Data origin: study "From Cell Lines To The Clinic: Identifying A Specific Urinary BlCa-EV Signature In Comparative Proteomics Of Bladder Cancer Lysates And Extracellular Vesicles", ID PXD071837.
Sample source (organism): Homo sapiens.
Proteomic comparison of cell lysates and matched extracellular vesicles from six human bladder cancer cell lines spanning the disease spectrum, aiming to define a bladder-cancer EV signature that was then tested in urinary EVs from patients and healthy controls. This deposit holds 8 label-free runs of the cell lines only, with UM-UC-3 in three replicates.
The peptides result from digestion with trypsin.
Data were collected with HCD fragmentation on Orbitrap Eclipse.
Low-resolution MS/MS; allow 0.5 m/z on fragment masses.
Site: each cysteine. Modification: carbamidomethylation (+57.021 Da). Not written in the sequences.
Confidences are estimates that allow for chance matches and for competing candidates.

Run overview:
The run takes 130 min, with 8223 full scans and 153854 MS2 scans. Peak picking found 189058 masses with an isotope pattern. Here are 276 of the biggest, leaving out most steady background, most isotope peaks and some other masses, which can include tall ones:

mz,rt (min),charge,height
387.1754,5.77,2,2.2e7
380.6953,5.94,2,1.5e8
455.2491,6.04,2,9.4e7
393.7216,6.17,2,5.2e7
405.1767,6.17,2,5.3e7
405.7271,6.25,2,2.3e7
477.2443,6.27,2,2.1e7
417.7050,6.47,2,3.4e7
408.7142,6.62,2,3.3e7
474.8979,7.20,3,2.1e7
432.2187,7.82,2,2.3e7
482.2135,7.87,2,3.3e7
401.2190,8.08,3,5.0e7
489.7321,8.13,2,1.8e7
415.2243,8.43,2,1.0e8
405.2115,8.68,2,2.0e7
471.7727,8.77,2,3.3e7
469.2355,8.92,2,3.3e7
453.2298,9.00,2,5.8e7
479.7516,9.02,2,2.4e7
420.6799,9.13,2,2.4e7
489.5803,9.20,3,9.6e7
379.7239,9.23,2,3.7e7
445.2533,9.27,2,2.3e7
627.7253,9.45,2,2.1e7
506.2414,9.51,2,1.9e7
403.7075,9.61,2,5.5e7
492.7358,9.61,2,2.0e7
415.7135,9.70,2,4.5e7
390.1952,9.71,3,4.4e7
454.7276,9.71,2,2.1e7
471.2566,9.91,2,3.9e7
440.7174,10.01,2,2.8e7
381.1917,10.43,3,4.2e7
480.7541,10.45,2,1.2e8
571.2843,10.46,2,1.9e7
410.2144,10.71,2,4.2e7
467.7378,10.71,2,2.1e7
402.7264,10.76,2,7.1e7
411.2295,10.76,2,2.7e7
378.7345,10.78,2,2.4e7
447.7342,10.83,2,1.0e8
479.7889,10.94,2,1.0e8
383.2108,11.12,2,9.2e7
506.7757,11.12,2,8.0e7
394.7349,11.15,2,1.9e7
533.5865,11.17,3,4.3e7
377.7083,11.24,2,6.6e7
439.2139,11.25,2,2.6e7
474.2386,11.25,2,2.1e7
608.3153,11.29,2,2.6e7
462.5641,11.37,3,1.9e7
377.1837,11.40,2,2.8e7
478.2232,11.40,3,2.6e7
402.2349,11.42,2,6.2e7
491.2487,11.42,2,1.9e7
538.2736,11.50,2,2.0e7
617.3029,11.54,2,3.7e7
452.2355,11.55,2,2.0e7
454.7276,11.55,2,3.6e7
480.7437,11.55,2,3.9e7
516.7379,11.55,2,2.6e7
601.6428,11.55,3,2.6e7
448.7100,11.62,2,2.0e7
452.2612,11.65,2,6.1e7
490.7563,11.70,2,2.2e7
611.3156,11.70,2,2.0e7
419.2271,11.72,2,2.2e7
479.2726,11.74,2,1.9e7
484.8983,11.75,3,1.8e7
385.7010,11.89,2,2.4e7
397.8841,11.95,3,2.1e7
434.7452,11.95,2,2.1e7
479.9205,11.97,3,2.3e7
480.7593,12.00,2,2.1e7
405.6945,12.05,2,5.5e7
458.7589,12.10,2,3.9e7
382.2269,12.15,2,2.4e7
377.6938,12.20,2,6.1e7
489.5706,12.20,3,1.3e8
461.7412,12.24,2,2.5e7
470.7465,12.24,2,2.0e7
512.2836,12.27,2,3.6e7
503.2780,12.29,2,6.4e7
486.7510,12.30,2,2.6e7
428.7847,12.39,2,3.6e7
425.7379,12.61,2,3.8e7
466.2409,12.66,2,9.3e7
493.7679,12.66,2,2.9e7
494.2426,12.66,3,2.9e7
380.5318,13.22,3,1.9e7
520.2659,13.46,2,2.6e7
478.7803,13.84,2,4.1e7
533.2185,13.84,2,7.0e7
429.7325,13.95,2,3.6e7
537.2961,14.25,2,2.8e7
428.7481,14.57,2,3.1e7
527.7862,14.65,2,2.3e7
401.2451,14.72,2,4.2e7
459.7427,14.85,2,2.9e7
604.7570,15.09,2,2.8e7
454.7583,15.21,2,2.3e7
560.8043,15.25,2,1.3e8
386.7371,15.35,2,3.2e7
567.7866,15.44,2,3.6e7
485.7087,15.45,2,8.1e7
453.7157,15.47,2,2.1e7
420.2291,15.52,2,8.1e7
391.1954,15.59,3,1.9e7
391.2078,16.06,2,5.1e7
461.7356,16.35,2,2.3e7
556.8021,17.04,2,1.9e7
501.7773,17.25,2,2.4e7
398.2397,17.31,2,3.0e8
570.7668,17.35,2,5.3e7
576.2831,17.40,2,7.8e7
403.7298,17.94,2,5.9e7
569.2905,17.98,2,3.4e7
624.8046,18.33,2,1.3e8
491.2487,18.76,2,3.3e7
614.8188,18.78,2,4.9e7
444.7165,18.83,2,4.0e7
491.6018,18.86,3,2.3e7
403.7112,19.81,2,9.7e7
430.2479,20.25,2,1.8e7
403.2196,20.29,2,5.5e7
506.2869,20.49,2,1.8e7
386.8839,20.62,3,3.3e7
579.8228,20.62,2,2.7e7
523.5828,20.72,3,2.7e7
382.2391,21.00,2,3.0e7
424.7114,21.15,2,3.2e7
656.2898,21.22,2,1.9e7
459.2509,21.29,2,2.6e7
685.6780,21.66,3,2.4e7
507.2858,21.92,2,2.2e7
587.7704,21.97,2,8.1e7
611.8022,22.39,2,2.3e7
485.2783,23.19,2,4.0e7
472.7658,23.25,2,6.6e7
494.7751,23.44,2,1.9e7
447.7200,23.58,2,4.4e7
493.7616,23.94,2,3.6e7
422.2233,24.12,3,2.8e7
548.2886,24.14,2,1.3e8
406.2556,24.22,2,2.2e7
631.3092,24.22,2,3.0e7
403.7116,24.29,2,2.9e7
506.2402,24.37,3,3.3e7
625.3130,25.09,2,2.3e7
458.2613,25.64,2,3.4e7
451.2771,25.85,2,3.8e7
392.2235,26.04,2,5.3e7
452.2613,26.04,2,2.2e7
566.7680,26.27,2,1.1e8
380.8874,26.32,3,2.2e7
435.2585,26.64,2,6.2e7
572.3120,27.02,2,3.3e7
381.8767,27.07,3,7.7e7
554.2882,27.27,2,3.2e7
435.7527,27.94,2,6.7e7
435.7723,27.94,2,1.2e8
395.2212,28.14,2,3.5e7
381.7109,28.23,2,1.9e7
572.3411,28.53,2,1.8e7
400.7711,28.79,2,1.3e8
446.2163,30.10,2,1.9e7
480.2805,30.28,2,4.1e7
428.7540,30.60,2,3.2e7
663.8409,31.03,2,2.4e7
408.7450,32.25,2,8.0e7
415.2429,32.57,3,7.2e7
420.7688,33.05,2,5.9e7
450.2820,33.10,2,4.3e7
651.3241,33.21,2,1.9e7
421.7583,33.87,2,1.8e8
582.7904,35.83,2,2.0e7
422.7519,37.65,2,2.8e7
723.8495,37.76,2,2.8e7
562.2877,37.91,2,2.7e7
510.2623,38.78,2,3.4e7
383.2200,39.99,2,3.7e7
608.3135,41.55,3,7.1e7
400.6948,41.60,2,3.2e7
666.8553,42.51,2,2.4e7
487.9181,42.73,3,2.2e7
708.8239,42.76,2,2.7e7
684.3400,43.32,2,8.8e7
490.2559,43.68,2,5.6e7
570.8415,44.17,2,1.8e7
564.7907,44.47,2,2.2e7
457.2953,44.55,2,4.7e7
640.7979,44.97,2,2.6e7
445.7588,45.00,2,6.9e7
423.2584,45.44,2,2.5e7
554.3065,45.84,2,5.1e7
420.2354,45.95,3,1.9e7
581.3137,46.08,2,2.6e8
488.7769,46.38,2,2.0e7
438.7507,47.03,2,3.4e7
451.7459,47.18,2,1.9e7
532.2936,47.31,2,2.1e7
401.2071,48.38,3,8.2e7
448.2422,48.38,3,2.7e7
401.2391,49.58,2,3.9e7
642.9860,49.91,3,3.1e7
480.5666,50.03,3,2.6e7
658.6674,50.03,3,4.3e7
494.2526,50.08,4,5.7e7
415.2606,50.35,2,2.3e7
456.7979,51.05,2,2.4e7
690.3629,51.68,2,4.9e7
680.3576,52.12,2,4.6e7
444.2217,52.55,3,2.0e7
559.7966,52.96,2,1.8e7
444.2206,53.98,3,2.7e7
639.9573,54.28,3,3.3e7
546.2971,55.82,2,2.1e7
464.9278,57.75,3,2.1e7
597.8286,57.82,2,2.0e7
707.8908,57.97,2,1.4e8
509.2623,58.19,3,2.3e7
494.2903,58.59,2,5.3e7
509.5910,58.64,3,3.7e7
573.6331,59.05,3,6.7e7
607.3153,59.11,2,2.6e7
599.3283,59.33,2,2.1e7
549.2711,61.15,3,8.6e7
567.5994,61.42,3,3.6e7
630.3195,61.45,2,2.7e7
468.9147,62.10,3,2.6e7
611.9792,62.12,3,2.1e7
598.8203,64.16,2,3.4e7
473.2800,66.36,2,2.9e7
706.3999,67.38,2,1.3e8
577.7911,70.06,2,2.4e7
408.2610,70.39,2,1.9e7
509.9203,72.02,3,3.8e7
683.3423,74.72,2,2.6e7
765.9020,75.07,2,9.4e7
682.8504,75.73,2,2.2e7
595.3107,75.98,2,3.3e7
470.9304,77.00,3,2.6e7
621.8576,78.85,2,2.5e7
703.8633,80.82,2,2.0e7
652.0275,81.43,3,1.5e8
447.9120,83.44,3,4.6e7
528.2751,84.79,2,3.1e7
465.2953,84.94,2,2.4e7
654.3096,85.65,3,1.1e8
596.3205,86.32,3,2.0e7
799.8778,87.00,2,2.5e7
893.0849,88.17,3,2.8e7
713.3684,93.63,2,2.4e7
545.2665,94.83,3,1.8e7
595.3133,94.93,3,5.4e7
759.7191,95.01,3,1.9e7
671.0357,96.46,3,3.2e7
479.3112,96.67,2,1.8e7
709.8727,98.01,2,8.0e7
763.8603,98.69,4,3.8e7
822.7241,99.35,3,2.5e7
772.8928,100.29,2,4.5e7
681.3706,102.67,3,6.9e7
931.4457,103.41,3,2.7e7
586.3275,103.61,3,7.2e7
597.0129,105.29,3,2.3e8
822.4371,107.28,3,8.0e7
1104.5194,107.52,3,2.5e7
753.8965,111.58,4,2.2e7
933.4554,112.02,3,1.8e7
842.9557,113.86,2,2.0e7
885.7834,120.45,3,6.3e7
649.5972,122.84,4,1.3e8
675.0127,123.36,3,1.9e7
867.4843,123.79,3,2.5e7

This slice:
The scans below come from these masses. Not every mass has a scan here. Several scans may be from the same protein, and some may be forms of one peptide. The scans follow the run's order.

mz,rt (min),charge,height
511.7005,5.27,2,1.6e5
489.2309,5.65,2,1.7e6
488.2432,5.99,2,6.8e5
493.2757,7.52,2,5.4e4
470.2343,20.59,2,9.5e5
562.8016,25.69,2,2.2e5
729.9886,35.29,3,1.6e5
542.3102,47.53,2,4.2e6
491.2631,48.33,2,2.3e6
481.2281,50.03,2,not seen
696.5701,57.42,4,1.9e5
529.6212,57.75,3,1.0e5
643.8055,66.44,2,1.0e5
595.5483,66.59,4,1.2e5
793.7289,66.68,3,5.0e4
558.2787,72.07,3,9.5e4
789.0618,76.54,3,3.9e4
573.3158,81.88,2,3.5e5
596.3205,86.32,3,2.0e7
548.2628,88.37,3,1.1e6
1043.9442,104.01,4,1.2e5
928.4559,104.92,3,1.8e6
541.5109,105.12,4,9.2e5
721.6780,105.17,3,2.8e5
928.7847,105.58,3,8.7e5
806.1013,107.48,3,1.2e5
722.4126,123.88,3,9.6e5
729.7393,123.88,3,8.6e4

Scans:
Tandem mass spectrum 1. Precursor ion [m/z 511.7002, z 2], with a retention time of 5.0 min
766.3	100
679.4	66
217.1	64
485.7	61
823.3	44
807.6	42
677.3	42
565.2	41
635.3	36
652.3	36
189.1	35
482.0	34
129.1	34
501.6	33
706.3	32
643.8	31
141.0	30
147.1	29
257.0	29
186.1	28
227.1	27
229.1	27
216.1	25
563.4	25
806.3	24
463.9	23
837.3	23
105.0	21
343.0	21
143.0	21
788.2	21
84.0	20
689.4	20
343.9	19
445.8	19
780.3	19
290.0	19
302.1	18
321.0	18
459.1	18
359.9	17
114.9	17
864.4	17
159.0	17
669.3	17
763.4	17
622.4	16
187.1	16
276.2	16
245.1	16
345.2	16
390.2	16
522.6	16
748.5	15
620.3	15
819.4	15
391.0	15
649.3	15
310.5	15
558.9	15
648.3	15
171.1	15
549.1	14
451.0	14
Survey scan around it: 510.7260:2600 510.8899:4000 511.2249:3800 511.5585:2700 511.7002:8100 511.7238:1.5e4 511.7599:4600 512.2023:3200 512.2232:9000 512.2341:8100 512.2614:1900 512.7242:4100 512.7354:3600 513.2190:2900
Best candidate: SEEGGDGDEK
Certainty: 99%
Source protein: Plasma membrane calcium-transporting ATPase 1 (ATP2B1, P20020)
Fragment assignments: 129.1 [y1-H2O], 147.1 [y1], 189.1 [a2], 217.1 [b2], 276.2 [y2], 563.4 [y5], 620.3 [y6], 677.3 [y7], 806.3 [y8]

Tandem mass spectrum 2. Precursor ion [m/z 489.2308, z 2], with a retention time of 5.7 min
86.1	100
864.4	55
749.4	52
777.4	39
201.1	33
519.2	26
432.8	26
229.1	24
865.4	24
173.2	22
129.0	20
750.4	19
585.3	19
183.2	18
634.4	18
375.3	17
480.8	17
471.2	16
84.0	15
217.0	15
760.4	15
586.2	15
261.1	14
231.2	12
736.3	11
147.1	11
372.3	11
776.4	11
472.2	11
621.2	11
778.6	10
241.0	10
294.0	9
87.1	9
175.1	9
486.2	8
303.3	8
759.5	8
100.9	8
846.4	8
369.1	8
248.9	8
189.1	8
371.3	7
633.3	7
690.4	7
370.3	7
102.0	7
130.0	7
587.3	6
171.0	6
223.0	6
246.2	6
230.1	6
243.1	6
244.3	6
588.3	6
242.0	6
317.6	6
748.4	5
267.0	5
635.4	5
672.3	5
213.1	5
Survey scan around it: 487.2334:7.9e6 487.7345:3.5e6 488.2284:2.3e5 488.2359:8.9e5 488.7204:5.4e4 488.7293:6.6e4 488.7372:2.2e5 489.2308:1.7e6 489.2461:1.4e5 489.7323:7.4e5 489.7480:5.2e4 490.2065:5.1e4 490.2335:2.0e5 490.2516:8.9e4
Best candidate: LSSGNEENK
Certainty: 99%
Source protein: Cysteine and histidine-rich domain-containing protein 1 (CHORDC1, Q9UHD1)
Fragment assignments: 129.0 [y1-H2O], 147.1 [y1], 173.2 [a2], 183.2 [b2-H2O], 201.1 [b2], 243.1 [y2-H2O], 261.1 [y2], 372.3 [y3-H2O], 432.8 [y8^2], 519.2 [y4], 633.3 [y5], 672.3 [y6-H2O], 690.4 [y6], 760.4 [y7-NH3], 777.4 [y7], 778.6 [y7 iso1], 846.4 [y8-H2O], 864.4 [y8], 865.4 [y8 iso1]

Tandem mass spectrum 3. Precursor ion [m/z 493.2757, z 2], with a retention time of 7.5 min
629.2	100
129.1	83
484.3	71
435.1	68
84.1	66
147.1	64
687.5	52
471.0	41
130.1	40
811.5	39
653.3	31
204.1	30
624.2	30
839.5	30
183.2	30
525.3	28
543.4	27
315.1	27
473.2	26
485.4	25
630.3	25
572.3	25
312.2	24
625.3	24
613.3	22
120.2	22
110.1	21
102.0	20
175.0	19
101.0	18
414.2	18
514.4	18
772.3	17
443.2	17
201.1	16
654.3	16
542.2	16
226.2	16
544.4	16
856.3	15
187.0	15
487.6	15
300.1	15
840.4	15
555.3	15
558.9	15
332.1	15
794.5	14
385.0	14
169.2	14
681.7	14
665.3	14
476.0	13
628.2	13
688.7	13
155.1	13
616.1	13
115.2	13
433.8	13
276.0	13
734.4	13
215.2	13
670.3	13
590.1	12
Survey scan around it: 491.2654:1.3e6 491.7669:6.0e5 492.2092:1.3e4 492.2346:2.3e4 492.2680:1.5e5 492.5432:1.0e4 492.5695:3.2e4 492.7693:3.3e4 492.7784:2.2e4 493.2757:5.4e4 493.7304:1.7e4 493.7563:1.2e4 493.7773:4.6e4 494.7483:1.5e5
Best candidate: SLRGAQPEK
Certainty: 99%
Source protein: Isoform 2 of E3 ubiquitin-protein ligase ZNRF1 (ZNRF1, Q8ND25-2)
Fragment assignments: 129.1 [y1-H2O], 147.1 [y1], 201.1 [b2], 276.0 [y2], 315.1 [y6^2], 414.2 [b4], 484.3 [precursor-H2O^2], 555.3 [y5-NH3], 572.3 [y5], 613.3 [b6], 629.2 [y6], 630.3 [y6 iso1], 839.5 [b8], 840.4 [b8 iso1]

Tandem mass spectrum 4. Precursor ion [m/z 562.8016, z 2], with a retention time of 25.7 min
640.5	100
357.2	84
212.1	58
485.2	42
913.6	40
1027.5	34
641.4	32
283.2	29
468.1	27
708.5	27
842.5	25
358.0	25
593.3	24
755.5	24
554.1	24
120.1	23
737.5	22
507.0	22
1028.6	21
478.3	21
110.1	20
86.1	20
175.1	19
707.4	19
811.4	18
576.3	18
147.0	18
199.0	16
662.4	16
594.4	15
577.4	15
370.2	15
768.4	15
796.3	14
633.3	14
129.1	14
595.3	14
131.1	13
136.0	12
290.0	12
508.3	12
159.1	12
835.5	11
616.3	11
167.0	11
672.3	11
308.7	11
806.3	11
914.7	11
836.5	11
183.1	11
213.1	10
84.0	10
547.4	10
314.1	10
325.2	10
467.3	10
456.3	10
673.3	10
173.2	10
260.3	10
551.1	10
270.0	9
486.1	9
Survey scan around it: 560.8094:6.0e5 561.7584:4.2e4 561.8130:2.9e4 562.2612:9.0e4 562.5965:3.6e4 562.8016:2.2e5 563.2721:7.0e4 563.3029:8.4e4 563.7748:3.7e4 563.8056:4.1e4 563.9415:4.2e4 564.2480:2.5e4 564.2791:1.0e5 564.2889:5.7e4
Best candidate: PNASDPSVPLK
Certainty: 99%
Source protein: Mitochondrial genome maintenance exonuclease 1 (MGME1, Q9BQP7)
Fragment assignments: 86.1 [imm(L/I)], 129.1 [y1-H2O], 147.0 [y1], 212.1 [b2], 260.3 [y2], 283.2 [b3], 357.2 [y3], 358.0 [y3 iso1], 370.2 [b4], 456.3 [y4], 468.1 [b5-NH3], 485.2 [b5], 486.1 [b5 iso1], 554.1 [precursor-H2O^2], 640.5 [y6], 641.4 [y6 iso1], 737.5 [y7-H2O], 755.5 [y7], 768.4 [b8], 842.5 [y8], 913.6 [y9], 914.7 [y9 iso1], 1027.5 [y10], 1028.6 [y10 iso1]

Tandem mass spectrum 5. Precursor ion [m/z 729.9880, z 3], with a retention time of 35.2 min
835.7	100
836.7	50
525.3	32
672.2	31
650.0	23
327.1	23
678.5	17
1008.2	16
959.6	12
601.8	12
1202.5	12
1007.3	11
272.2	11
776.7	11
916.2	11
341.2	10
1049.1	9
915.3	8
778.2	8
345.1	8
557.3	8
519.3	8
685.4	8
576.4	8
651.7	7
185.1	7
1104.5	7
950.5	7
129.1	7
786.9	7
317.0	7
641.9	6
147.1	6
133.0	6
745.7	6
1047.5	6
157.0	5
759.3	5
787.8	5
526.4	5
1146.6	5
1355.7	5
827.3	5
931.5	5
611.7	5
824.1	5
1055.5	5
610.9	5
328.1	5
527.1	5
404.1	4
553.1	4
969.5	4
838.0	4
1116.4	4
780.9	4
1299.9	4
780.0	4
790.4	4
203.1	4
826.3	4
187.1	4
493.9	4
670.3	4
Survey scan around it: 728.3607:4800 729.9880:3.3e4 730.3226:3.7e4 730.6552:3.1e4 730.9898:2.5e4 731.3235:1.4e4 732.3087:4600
Best candidate: SSPSCPGCGPPGPGAHCPGVPR
Certainty: 99%
Source protein: Isoform 2 of 5'-nucleotidase domain-containing protein 2 (NT5DC2, Q9H857-2)
Fragment assignments: 147.1 [a2], 272.2 [y2 or b3], 341.2 [b4-H2O], 519.3 [b5], 525.3 [y5], 526.4 [y5 iso1], 553.1 [y11^2], 601.8 [y12^2], 650.0 [y13^2], 672.2 [y20^3], 678.5 [y14^2], 685.4 [y6], 786.9 [y16^2], 835.7 [y17^2], 915.3 [y18^2], 1007.3 [y20^2 or b21^2], 1047.5 [y10], 1104.5 [y11], 1355.7 [y14]

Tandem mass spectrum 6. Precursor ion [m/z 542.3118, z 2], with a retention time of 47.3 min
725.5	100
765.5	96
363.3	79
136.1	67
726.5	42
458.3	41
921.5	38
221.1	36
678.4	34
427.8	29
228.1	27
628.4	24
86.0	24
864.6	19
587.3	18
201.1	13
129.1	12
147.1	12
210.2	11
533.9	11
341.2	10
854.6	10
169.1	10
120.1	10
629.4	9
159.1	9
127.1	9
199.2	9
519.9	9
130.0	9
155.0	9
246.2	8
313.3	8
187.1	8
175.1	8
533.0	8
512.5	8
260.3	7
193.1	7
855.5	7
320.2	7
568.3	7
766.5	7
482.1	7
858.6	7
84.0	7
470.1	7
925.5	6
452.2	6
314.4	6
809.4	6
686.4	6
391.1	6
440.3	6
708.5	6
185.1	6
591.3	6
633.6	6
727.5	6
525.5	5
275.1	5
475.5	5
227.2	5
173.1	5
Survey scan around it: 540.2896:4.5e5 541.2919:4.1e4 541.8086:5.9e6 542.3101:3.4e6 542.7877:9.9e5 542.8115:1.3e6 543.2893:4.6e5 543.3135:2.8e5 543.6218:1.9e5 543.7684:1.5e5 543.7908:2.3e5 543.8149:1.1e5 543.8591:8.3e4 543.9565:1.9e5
Best candidate: ASSLPPIVGSR
Certainty: 99%
Source protein: Doublecortin domain-containing protein 2 (DCDC2, Q9UHG0)
Fragment assignments: 86.0 [imm(L/I)], 159.1 [b2], 175.1 [y1], 228.1 [b3-H2O], 246.2 [b3], 341.2 [b4-H2O], 363.3 [y7^2], 628.4 [y6], 629.4 [y6 iso1], 708.5 [y7-NH3], 725.5 [y7], 726.5 [y7 iso1], 765.5 [b8], 766.5 [b8 iso1], 925.5 [y9]

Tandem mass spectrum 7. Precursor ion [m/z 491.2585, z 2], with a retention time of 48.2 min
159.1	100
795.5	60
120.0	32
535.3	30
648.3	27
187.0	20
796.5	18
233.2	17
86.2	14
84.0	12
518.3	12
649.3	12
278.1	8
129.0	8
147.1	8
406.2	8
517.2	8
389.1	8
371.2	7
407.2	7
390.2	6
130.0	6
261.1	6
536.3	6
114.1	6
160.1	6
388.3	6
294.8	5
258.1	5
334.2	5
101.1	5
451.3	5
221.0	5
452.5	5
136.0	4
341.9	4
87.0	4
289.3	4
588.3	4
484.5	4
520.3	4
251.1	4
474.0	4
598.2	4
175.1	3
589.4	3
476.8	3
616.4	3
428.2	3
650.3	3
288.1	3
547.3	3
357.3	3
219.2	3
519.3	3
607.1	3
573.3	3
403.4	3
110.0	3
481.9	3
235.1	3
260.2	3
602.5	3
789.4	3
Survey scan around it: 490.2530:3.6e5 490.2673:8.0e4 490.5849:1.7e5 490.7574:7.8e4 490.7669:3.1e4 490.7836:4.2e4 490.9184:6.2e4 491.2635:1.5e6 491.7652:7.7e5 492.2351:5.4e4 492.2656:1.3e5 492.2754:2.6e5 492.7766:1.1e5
Best candidate: SVFLEQMK
Certainty: 98%
Source protein: eIF5-mimic protein 2 (BZW1, Q7L1Q6)
Fragment assignments: 86.2 [imm(L/I)], 120.0 [imm(F)], 129.0 [y1-H2O], 147.1 [y1], 159.1 [a2], 187.0 [b2], 261.1 [y2-NH3], 278.1 [y2], 334.2 [b3], 388.3 [y3-H2O], 406.2 [y3], 517.2 [y4-H2O], 518.3 [y4-NH3], 519.3 [y4-NH3 iso1], 535.3 [y4], 536.3 [y4 iso1], 648.3 [y5], 649.3 [y5 iso1], 795.5 [y6], 796.5 [y6 iso1]

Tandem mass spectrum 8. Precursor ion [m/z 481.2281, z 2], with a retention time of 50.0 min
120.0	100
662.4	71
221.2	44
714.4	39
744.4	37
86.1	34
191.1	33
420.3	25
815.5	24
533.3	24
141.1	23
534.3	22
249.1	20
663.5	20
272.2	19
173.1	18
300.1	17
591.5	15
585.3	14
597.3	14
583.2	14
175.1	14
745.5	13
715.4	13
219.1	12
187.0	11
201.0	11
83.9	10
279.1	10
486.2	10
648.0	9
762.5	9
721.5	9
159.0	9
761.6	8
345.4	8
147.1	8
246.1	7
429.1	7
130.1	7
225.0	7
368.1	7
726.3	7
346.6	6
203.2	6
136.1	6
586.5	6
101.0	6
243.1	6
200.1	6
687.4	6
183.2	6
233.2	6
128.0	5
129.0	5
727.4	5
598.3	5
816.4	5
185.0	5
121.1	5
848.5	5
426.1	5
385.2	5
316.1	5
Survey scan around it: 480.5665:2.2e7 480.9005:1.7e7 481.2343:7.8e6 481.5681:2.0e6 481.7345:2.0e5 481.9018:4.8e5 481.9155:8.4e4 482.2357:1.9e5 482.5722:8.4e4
Best candidate: LEGEDGDVK
Certainty: 98%
Source protein: Isoform 3 of Ligand-dependent corepressor (LCOR, Q96JN0-3)
Fragment assignments: 130.1 [y1-NH3], 147.1 [y1], 225.0 [b2-H2O], 243.1 [b2], 246.1 [y2], 272.2 [a3], 300.1 [b3], 429.1 [b4], 533.3 [y5], 583.2 [b6-H2O], 662.4 [y6], 663.5 [y6 iso1], 815.5 [b8], 816.4 [b8 iso1], 848.5 [y8]

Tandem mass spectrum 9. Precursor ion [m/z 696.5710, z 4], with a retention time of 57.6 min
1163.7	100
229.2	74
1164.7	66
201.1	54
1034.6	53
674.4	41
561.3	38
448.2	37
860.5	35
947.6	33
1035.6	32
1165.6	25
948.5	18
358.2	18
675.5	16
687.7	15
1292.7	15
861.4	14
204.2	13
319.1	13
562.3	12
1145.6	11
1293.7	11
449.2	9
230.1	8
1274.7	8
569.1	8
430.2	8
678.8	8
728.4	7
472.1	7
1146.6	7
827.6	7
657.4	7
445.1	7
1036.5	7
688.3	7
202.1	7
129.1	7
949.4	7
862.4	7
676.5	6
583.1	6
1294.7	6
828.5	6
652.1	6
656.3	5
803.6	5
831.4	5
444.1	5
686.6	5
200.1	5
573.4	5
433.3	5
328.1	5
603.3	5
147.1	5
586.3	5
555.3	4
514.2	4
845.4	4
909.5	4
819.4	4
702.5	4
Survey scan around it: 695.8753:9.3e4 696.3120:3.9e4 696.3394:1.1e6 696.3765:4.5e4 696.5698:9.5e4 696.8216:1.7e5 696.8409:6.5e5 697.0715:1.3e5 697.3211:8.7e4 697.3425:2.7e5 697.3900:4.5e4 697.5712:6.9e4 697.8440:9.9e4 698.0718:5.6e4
Best candidate: no peptide assigned

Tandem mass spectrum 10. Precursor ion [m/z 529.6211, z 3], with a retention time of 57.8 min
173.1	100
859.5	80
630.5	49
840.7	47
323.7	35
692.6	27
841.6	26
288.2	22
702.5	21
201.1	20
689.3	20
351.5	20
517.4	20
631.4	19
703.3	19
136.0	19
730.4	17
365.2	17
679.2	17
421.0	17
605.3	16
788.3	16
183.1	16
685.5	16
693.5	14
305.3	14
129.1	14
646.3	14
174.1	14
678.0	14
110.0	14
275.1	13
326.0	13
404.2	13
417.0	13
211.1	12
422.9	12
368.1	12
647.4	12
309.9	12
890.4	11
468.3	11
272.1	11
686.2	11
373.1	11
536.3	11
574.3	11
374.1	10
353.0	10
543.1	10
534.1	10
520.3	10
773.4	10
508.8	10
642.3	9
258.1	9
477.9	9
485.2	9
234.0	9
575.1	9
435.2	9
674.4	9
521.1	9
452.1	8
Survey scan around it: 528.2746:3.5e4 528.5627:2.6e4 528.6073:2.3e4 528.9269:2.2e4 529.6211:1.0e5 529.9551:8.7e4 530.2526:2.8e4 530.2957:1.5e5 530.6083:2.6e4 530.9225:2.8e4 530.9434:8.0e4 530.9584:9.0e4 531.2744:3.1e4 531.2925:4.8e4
Best candidate: VTTMSSAYKTLKEK
Certainty: 75%
Next best: none of these [25%]
Source protein: E3 ubiquitin-protein ligase TRIM36 (TRIM36, Q9NQ86), if the peptide is right
Fragment assignments: 129.1 [y1-H2O], 136.0 [imm(Y)], 173.1 [a2], 183.1 [b2-H2O], 201.1 [b2], 309.9 [y5^2], 404.2 [y3], 485.2 [b9^2], 517.4 [y4], 520.3 [b5]

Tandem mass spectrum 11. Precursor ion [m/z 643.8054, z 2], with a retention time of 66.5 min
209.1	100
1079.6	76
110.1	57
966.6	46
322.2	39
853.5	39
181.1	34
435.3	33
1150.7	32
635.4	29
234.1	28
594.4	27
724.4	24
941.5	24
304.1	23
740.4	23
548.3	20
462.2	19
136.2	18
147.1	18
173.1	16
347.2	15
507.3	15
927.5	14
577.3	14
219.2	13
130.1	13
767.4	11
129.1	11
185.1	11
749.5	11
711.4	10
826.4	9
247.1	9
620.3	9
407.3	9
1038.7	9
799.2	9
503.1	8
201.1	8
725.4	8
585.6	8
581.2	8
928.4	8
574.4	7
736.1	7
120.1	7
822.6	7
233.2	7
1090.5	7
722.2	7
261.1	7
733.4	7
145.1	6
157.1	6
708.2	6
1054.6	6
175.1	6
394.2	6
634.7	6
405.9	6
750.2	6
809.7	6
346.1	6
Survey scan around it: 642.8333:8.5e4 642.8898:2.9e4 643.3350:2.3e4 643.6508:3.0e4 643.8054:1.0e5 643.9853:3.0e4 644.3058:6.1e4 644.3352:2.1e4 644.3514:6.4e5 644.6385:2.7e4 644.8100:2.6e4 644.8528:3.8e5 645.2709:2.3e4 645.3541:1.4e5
Best candidate: VPYCSVVCFR
Certainty: 90%
Source protein: Zinc finger HIT domain-containing protein 3 (ZNHIT3, Q15649)
Fragment assignments: 120.1 [imm(F)], 136.2 [imm(Y)], 157.1 [y1-H2O], 175.1 [y1], 304.1 [y2-H2O], 322.2 [y2], 581.2 [y4], 594.4 [y9^2], 634.7 [precursor-H2O^2], 767.4 [y6], 927.5 [y7], 928.4 [y7 iso1], 1090.5 [y8]

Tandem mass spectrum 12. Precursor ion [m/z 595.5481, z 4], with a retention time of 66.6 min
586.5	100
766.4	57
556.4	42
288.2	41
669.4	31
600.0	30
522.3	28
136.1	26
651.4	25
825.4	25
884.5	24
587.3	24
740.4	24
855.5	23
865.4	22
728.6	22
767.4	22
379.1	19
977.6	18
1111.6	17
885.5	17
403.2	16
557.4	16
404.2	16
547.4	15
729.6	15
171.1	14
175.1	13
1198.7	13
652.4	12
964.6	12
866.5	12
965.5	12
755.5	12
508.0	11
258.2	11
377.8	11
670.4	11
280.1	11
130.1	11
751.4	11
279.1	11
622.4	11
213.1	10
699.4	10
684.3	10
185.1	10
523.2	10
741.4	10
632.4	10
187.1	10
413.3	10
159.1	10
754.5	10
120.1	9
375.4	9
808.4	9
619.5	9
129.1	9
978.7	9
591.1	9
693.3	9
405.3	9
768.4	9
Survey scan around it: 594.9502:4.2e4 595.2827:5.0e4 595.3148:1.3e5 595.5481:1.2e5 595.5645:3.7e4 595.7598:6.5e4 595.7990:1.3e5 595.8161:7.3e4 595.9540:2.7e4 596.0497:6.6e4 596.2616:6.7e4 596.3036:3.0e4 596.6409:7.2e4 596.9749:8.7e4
Best candidate: QHSSSINAVAWSPSGSHVVSVDK
Certainty: 90%
Source protein: Autophagy-related protein 16-1 (ATG16L1, Q676U5)
Fragment assignments: 129.1 [y1-H2O], 130.1 [y1-NH3], 159.1 [imm(W)], 377.8 [b7^2], 413.3 [b8^2], 508.0 [y10^2], 547.4 [y5], 556.4 [y11^2], 600.0 [y12^2], 693.3 [y13^2], 728.6 [y14^2], 754.5 [b7], 755.5 [b15^2], 766.4 [y7-NH3], 767.4 [y7-NH3 iso1], 808.4 [b8-NH3], 825.4 [b8], 977.6 [b10-H2O], 978.7 [b10-H2O iso1], 1111.6 [y11], 1198.7 [y12]

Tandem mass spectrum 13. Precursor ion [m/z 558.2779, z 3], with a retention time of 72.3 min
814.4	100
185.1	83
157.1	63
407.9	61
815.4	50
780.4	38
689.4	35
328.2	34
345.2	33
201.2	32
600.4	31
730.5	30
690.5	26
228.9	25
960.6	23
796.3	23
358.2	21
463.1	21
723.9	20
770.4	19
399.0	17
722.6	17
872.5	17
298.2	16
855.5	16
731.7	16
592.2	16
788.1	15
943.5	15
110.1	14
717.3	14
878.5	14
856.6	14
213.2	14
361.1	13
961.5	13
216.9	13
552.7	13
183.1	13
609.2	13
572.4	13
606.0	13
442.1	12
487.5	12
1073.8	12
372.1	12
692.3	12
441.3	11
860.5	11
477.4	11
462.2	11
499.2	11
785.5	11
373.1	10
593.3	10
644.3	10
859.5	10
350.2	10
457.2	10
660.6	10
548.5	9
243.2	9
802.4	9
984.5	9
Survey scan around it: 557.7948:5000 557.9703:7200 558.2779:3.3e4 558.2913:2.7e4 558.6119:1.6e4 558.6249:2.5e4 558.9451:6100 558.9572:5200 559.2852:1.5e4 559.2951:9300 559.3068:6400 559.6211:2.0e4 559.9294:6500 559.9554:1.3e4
Best candidate: IDSFHITGLPDNSEK
Certainty: 99%
Source protein: Intermembrane lipid transfer protein VPS13A (VPS13A, Q96RL7)
Fragment assignments: 110.1 [imm(H)], 201.2 [a2], 298.2 [b3-H2O], 345.2 [y6^2 or y3-H2O], 407.9 [b7^2], 463.1 [b4], 477.4 [y4], 552.7 [precursor-H2O^3], 592.2 [y5], 600.4 [b5], 606.0 [y11^2], 689.4 [y6], 780.4 [y14^2], 802.4 [y7], 814.4 [b7], 815.4 [b7 iso1], 859.5 [y8], 960.6 [y9], 961.5 [y9 iso1], 984.5 [b9]

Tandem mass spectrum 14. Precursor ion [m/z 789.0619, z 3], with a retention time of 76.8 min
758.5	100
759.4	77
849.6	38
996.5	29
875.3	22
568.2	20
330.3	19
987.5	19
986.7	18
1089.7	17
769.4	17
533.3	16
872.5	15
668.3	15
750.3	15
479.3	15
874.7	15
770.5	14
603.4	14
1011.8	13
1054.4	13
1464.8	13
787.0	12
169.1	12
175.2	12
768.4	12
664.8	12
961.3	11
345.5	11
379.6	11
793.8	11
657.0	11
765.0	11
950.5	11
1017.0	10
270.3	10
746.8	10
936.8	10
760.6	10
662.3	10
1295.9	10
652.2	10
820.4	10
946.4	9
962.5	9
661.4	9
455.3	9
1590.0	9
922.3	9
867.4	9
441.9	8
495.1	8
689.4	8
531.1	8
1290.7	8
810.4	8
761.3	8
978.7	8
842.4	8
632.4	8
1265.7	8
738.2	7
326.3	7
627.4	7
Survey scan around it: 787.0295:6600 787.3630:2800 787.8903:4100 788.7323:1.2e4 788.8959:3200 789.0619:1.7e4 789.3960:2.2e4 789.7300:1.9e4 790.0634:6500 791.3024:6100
Best candidate: VPEIEVTVEGPNNN[+0.9840]NPQTSAVR
Certainty: 45%
Next best: VPEIEVTVEGPN[+0.9840]NNNPQTSAVR [20%]; VPEIEVTVEGPNN[+0.9840]NNPQTSAVR [20%]; VPEIEVTVEGPNNNN[+0.9840]PQTSAVR [5%]
Source protein: General transcription factor II-I (GTF2I, P78347)
Fragment assignments for the first candidate: 169.1 [a2], 175.2 [y1], 326.3 [b3], 533.3 [y5], 568.2 [b5], 657.0 [y12^2], 661.4 [y6], 738.2 [b14-H2O^2], 750.3 [y14^2 or b7-H2O], 758.5 [y7], 768.4 [b7], 849.6 [b8-H2O or y16^2], 867.4 [b8], 872.5 [y8], 978.7 [b9-H2O], 987.5 [y9], 996.5 [b9]

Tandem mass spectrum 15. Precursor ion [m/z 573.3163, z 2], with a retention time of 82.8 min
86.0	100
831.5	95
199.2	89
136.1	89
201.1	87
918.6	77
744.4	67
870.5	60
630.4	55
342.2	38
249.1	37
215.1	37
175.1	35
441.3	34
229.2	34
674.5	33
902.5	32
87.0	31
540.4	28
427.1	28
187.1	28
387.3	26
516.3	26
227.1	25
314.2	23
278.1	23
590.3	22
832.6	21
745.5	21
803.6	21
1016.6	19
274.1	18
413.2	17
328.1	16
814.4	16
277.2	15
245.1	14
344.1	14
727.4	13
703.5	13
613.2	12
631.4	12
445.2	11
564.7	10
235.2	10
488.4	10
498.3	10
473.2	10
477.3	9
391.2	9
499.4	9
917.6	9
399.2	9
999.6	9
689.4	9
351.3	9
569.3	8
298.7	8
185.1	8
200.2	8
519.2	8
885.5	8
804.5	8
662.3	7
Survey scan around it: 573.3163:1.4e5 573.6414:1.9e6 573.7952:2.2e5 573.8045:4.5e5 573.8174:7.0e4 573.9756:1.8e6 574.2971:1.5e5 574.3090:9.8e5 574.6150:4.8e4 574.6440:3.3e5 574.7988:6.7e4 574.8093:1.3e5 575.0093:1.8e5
Best candidate: LDLASLMSAPK
Certainty: 80%
Next best: none of these [20%]
Source protein: Putative solute carrier family 26 member 10P (SLC26A10P, Q8NG04), if the peptide is right
Fragment assignments: 201.1 [a2], 227.1 [y2-NH3], 229.2 [b2], 314.2 [a3], 342.2 [b3], 413.2 [b4], 516.3 [y5-NH3], 613.2 [b6], 744.4 [b7], 745.5 [b7 iso1], 831.5 [b8], 832.6 [b8 iso1], 885.5 [b9-NH3], 902.5 [b9], 917.6 [y9], 999.6 [b10]

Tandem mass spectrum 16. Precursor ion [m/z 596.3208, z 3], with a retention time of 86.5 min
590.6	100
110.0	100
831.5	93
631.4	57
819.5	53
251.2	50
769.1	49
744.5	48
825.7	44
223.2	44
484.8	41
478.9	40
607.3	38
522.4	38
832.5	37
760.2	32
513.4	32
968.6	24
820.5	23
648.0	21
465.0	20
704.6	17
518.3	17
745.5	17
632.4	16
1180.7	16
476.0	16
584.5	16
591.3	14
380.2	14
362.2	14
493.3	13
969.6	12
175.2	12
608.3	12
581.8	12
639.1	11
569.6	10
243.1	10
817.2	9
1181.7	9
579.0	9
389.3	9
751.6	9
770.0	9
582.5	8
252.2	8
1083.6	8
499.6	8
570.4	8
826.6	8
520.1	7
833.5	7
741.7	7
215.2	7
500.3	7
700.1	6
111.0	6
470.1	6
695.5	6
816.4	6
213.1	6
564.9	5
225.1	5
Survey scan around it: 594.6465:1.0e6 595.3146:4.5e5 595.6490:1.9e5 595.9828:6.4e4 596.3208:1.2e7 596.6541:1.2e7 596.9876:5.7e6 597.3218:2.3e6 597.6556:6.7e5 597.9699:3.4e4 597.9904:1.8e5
Best candidate: HLEINPDHSIIETLR
Certainty: 99%
Source protein: Heat shock protein HSP 90-alpha (HSP90AA1, P07900)
Fragment assignments: 110.0 [imm(H)], 175.2 [y1], 223.2 [a2], 251.2 [b2], 362.2 [b3-H2O or y9^3], 380.2 [b3], 389.3 [y3], 476.0 [y8-H2O^2], 478.9 [b8^2], 484.8 [y8^2], 493.3 [b4], 500.3 [y4-H2O], 518.3 [y4], 522.4 [b9^2], 579.0 [b10^2], 581.8 [y10-H2O^2], 590.6 [precursor-H2O^3], 607.3 [b5], 608.3 [b5 iso1], 631.4 [y5], 632.4 [y5 iso1], 648.0 [y11^2], 695.5 [y12-H2O^2], 700.1 [b12^2], 704.6 [y12^2], 744.5 [y6], 745.5 [y6 iso1], 769.1 [y13^2], 816.4 [y14-H2O^2], 819.5 [b7], 820.5 [b7 iso1], 825.7 [y14^2], 831.5 [y7], 832.5 [y7 iso1], 968.6 [y8], 969.6 [y8 iso1], 1083.6 [y9], 1180.7 [y10], 1181.7 [y10 iso1]

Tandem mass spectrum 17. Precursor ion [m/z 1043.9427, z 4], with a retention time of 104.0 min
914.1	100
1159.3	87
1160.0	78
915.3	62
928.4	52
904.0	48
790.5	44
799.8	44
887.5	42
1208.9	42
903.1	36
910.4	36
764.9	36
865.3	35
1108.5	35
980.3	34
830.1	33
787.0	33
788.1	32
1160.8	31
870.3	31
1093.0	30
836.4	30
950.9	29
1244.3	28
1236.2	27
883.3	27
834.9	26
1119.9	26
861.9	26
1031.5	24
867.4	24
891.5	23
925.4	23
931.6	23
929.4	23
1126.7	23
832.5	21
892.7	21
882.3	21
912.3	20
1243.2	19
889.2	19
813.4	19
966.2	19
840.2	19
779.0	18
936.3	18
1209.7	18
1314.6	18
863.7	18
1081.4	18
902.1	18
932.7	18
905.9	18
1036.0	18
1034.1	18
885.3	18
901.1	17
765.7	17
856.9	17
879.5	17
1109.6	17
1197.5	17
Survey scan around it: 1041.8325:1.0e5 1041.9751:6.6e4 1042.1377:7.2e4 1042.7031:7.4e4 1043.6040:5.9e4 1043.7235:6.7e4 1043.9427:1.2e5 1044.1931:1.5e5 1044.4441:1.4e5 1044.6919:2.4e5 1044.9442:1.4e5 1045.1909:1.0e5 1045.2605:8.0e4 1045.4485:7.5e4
Best candidate: LGLGIDEDDPTADDTSAAVTEEMPPLEGDDDTSRMEEVD + a sodium ion in place of a proton (+21.982 Da) (site open)
Certainty: 40%
Next best: none of these [60%]
Source protein: Heat shock protein HSP 90-alpha (HSP90AA1, P07900), if the peptide is right
Fragment assignments: 813.4 [b8], 865.3 [y7], 928.4 [b9], 929.4 [b9 iso1], 966.2 [y8], 1081.4 [y9], 1108.5 [y19^2], 1126.7 [b11], 1159.3 [y20^2], 1197.5 [b12], 1208.9 [y21^2], 1244.3 [y22^2]

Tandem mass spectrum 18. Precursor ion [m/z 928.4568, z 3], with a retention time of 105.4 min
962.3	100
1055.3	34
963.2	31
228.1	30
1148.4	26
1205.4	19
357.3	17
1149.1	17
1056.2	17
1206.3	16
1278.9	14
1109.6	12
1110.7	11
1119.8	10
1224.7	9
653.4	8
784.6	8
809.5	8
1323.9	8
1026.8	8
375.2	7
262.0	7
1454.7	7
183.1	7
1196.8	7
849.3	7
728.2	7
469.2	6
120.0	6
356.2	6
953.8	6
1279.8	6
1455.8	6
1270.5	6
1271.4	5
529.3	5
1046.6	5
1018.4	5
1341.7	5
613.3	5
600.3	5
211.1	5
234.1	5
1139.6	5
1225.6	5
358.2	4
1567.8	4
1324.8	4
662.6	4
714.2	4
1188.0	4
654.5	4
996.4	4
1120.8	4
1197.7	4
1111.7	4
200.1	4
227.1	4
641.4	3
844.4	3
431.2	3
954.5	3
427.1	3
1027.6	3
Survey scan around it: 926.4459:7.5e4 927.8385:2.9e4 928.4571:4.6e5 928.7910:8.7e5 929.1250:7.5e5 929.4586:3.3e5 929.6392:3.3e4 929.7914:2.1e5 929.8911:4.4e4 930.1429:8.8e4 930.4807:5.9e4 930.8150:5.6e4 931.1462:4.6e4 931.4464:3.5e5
Best candidate: LNFNGEGEPEELMVDNWRPAQPLK
Certainty: 99%
Source protein: Carbonic anhydrase 2 (CA2, P00918)
Fragment assignments: 120.0 [imm(F)], 200.1 [a2], 211.1 [b2-NH3], 228.1 [b2], 357.3 [y3], 375.2 [b3], 529.3 [b5-NH3], 653.4 [y6], 654.5 [y6 iso1], 714.2 [b7-H2O], 728.2 [y12^2], 784.6 [y13^2], 809.5 [y7], 844.4 [b8-NH3], 962.3 [y16^2], 1026.8 [y17^2], 1055.3 [y18^2], 1109.6 [y9], 1119.8 [y19^2], 1148.4 [y20^2], 1205.4 [y21^2 or b21-H2O^2], 1224.7 [y10], 1225.6 [y10 iso1], 1278.9 [y22^2], 1323.9 [y11], 1324.8 [y11 iso1], 1454.7 [y12], 1455.8 [y12 iso1], 1567.8 [y13]

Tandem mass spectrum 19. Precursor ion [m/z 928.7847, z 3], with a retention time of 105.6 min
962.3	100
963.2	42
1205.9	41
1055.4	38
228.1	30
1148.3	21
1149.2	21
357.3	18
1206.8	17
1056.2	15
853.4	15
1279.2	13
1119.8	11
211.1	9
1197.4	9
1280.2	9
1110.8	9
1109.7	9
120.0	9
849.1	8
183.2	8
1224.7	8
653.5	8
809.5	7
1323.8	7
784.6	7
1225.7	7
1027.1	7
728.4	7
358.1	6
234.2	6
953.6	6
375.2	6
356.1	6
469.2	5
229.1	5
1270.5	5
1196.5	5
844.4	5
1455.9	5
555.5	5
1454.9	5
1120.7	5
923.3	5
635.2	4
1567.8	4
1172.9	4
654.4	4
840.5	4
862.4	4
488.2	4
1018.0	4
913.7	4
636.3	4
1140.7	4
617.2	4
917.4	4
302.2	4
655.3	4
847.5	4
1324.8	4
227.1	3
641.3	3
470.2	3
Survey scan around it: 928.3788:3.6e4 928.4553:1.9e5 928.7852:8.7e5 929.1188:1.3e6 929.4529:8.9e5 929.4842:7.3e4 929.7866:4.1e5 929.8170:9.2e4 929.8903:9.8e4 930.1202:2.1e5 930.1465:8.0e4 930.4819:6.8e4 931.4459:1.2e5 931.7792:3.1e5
Compared with scan 18, the neutral mass is about 0.98 Da heavier. The peaks in common include that scan's y12, y13, y13^2, y16^2, y18^2, y19^2, y20^2 and y22^2.
Best candidate: LNFN[+0.9840]GEGEPEELMVDNWRPAQPLK
Certainty: 95%
Source protein: Carbonic anhydrase 2 (CA2, P00918)
Fragment assignments: 120.0 [imm(F)], 211.1 [b2-NH3], 228.1 [b2], 357.3 [y3], 375.2 [b3], 555.5 [y9^2], 653.5 [y6], 784.6 [y13^2], 809.5 [y7], 844.4 [b8-H2O], 849.1 [y14^2], 853.4 [y22^3], 862.4 [b8], 913.7 [y15^2], 962.3 [y16^2], 1055.4 [y18^2], 1109.7 [y9], 1110.8 [y19-H2O^2], 1119.8 [y19^2], 1148.3 [y20^2], 1197.4 [y21-NH3^2], 1205.9 [y21^2], 1224.7 [y10], 1225.7 [y10 iso1], 1279.2 [y22^2], 1323.8 [y11], 1324.8 [y11 iso1], 1454.9 [y12], 1455.9 [y12 iso1], 1567.8 [y13]

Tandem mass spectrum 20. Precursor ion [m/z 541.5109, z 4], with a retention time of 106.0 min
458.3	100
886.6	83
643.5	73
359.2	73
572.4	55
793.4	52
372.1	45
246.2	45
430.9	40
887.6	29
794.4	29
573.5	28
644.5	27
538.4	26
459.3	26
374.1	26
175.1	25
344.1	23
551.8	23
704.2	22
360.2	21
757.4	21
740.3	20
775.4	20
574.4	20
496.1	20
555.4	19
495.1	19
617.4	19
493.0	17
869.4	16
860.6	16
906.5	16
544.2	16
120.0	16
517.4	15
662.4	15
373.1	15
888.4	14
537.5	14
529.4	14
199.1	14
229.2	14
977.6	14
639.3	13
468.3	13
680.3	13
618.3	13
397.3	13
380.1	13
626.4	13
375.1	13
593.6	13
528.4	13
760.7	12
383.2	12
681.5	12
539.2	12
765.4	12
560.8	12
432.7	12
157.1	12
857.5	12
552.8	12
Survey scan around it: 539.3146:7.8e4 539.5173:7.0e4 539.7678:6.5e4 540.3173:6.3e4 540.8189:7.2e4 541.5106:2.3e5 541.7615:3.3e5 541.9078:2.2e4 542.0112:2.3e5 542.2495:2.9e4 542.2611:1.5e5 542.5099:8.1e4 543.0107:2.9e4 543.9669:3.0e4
Best candidate: DVELDFNNVAADSSLDSVPR
Certainty: 90%
Source protein: Putative tetratricopeptide repeat protein 41 (TTC41P, Q6P2S7)
Fragment assignments: 120.0 [imm(F)], 157.1 [y1-H2O], 175.1 [y1], 344.1 [b3], 430.9 [y8^2], 458.3 [y4], 459.3 [y4 iso1], 572.4 [b5], 643.5 [b12-H2O^2], 860.6 [y8]

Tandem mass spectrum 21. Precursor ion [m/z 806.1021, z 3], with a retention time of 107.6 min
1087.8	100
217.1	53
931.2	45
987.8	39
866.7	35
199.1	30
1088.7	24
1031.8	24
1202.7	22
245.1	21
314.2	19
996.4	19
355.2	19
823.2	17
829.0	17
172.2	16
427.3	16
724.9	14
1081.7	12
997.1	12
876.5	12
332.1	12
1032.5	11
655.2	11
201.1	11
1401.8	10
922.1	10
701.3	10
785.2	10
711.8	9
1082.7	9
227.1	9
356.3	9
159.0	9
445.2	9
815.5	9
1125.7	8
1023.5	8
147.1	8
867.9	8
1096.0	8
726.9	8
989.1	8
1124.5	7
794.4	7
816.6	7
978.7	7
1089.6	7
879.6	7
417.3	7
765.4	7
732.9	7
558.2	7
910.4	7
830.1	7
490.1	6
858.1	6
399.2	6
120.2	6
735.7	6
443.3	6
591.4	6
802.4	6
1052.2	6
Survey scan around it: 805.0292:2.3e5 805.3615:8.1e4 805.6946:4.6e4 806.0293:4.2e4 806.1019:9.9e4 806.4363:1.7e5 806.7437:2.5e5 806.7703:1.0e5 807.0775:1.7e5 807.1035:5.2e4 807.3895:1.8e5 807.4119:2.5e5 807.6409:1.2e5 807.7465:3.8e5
Best candidate: IIQANGYSFIN[+0.9840]IEHGQAVSLLK
Certainty: 75%
Next best: IIQAN[+0.9840]GYSFINIEHGQAVSLLK [15%]; IIQANGYSFINIEHGQ[+0.9840]AVSLLK [5%]
Source protein: Erbin (ERBIN, Q96RT1)
Fragment assignments for the first candidate: 120.2 [imm(F)], 147.1 [y1], 199.1 [a2], 227.1 [b2], 355.2 [b3], 443.3 [y4-NH3], 655.2 [y12^2], 711.8 [y13^2], 732.9 [b13^2], 815.5 [y8], 829.0 [y15^2], 910.4 [y16^2], 996.4 [y18^2], 1031.8 [y19^2], 1081.7 [y10], 1082.7 [y10 iso1], 1096.0 [y20^2]

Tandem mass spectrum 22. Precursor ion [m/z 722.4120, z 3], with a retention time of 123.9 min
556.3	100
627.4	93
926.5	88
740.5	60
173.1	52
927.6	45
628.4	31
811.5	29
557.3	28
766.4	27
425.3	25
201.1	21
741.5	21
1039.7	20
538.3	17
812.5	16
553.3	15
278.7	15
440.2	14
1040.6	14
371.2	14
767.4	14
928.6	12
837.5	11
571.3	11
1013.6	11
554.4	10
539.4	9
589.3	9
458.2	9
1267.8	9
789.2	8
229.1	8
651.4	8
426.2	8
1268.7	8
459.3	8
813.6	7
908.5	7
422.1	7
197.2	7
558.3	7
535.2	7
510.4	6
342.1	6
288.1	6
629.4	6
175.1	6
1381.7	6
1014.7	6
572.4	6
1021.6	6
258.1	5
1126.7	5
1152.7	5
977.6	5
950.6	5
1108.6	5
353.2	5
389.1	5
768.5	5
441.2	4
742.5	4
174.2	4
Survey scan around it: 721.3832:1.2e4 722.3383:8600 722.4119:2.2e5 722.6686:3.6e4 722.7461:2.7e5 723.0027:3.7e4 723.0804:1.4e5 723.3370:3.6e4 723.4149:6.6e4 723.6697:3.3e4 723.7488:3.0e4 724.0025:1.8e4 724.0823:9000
Best candidate: SISTSLPVLDLIDAIAPNAVR
Certainty: 99%
Source protein: Plastin-1 (PLS1, Q14651)
Fragment assignments: 173.1 [a2 or y3^2], 175.1 [y1], 201.1 [b2], 278.7 [y5^2], 288.1 [b3], 371.2 [b4-H2O or y7^2], 389.1 [b4], 458.2 [b5-H2O], 538.3 [y5-H2O], 556.3 [y5], 557.3 [y5 iso1], 571.3 [b6-H2O], 572.4 [b6-H2O iso1], 589.3 [b6], 627.4 [y6], 628.4 [y6 iso1], 740.5 [y7], 741.5 [y7 iso1], 789.2 [y15^2], 811.5 [y8], 812.5 [y8 iso1], 908.5 [y9-H2O], 926.5 [y9], 927.6 [y9 iso1], 1013.6 [b10], 1014.7 [b10 iso1], 1021.6 [y10-H2O], 1039.7 [y10 or y20^2], 1108.6 [b11-H2O], 1126.7 [b11], 1152.7 [y11], 1267.8 [y12], 1268.7 [y12 iso1]

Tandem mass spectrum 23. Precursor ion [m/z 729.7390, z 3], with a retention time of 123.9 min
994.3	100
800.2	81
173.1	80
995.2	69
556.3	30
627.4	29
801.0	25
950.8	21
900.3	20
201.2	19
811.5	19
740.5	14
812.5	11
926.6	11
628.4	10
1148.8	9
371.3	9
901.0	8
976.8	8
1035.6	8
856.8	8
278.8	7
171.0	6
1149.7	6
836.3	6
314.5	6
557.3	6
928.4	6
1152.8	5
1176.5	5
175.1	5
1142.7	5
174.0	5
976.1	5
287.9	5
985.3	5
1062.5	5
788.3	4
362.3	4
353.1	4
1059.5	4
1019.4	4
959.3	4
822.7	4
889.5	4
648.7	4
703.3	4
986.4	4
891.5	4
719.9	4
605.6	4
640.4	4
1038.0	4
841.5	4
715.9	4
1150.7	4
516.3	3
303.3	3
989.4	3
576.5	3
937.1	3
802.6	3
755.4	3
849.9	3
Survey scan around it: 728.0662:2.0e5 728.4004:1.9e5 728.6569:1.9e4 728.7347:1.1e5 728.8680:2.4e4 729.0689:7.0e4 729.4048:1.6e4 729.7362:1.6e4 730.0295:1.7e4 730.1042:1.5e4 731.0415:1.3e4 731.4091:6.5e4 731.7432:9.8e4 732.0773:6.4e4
Against scan 22, this peptide measures about 21.98 Da heavier. Shared peaks include that scan's y1, y5, y5^2, y6, y7, y8, y9 and y11. Moved by the same mass, divided by the ion's charge: that scan's b10 to 1035.6, b11 to 1148.8, y15^2 to 800.2.
Best candidate: SISTSLPVLDLIDAIAPNAVR with a sodium ion in place of a proton (+21.982 Da) (unlocalised)
Certainty: 90%
Source protein: Plastin-1 (PLS1, Q14651)
Fragment assignments: 173.1 [a2], 175.1 [y1], 201.2 [b2], 278.8 [y5^2], 556.3 [y5], 557.3 [y5 iso1], 627.4 [y6], 628.4 [y6 iso1], 740.5 [y7], 800.2 [y15^2], 811.5 [y8], 812.5 [y8 iso1], 900.3 [y17^2], 926.6 [y9], 950.8 [y18^2], 994.3 [y19^2], 1035.6 [b10], 1148.8 [b11], 1149.7 [b11 iso1], 1152.8 [y11]

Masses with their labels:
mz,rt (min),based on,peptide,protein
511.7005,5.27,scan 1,SEEGGDGDEK,ATP2B1
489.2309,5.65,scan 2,LSSGNEENK,CHORDC1
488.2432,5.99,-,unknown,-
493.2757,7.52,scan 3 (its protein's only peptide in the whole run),SLRGAQPEK,ZNRF1 (rests on one peptide)
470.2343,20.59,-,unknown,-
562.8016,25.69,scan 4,PNASDPSVPLK,MGME1
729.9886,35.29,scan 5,SSPSCPGCGPPGPGAHCPGVPR,NT5DC2
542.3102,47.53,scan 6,ASSLPPIVGSR,DCDC2
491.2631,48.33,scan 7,SVFLEQMK,BZW1
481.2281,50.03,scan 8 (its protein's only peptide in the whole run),LEGEDGDVK,LCOR (rests on one peptide)
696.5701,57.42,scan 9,unknown,-
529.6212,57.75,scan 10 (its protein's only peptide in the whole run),VTTMSSAYKTLKEK (uncertain),"TRIM36, if the peptide is right (rests on one peptide)"
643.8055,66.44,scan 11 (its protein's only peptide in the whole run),VPYCSVVCFR,ZNHIT3 (rests on one peptide)
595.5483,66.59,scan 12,QHSSSINAVAWSPSGSHVVSVDK,ATG16L1
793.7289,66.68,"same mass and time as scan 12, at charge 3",QHSSSINAVAWSPSGSHVVSVDK,ATG16L1
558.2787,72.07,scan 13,IDSFHITGLPDNSEK,VPS13A
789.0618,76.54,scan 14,VPEIEVTVEGPNNN[+0.9840]NPQTSAVR (site uncertain),GTF2I
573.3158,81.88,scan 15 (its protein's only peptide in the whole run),LDLASLMSAPK (uncertain),"SLC26A10P, if the peptide is right (rests on one peptide)"
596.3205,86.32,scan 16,HLEINPDHSIIETLR,HSP90AA1
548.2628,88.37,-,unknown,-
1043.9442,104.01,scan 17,LGLGIDEDDPTADDTSAAVTEEMPPLEGDDDTSRMEEVD with a sodium ion in place of a proton (+21.982 Da) (unlocalised) (only a guess),"HSP90AA1, if the peptide is right"
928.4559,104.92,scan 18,LNFNGEGEPEELMVDNWRPAQPLK,CA2
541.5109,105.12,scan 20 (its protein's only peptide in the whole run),DVELDFNNVAADSSLDSVPR,TTC41P (rests on one peptide)
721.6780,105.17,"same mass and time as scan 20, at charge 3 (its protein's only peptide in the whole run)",DVELDFNNVAADSSLDSVPR,TTC41P (rests on one peptide)
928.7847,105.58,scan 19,LNFN[+0.9840]GEGEPEELMVDNWRPAQPLK,CA2
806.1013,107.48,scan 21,IIQANGYSFIN[+0.9840]IEHGQAVSLLK (site uncertain),ERBIN
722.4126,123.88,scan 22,SISTSLPVLDLIDAIAPNAVR,PLS1
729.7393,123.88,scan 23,"SISTSLPVLDLIDAIAPNAVR and a sodium ion in place of a proton (+21.982 Da), position not fixed by the fragments",PLS1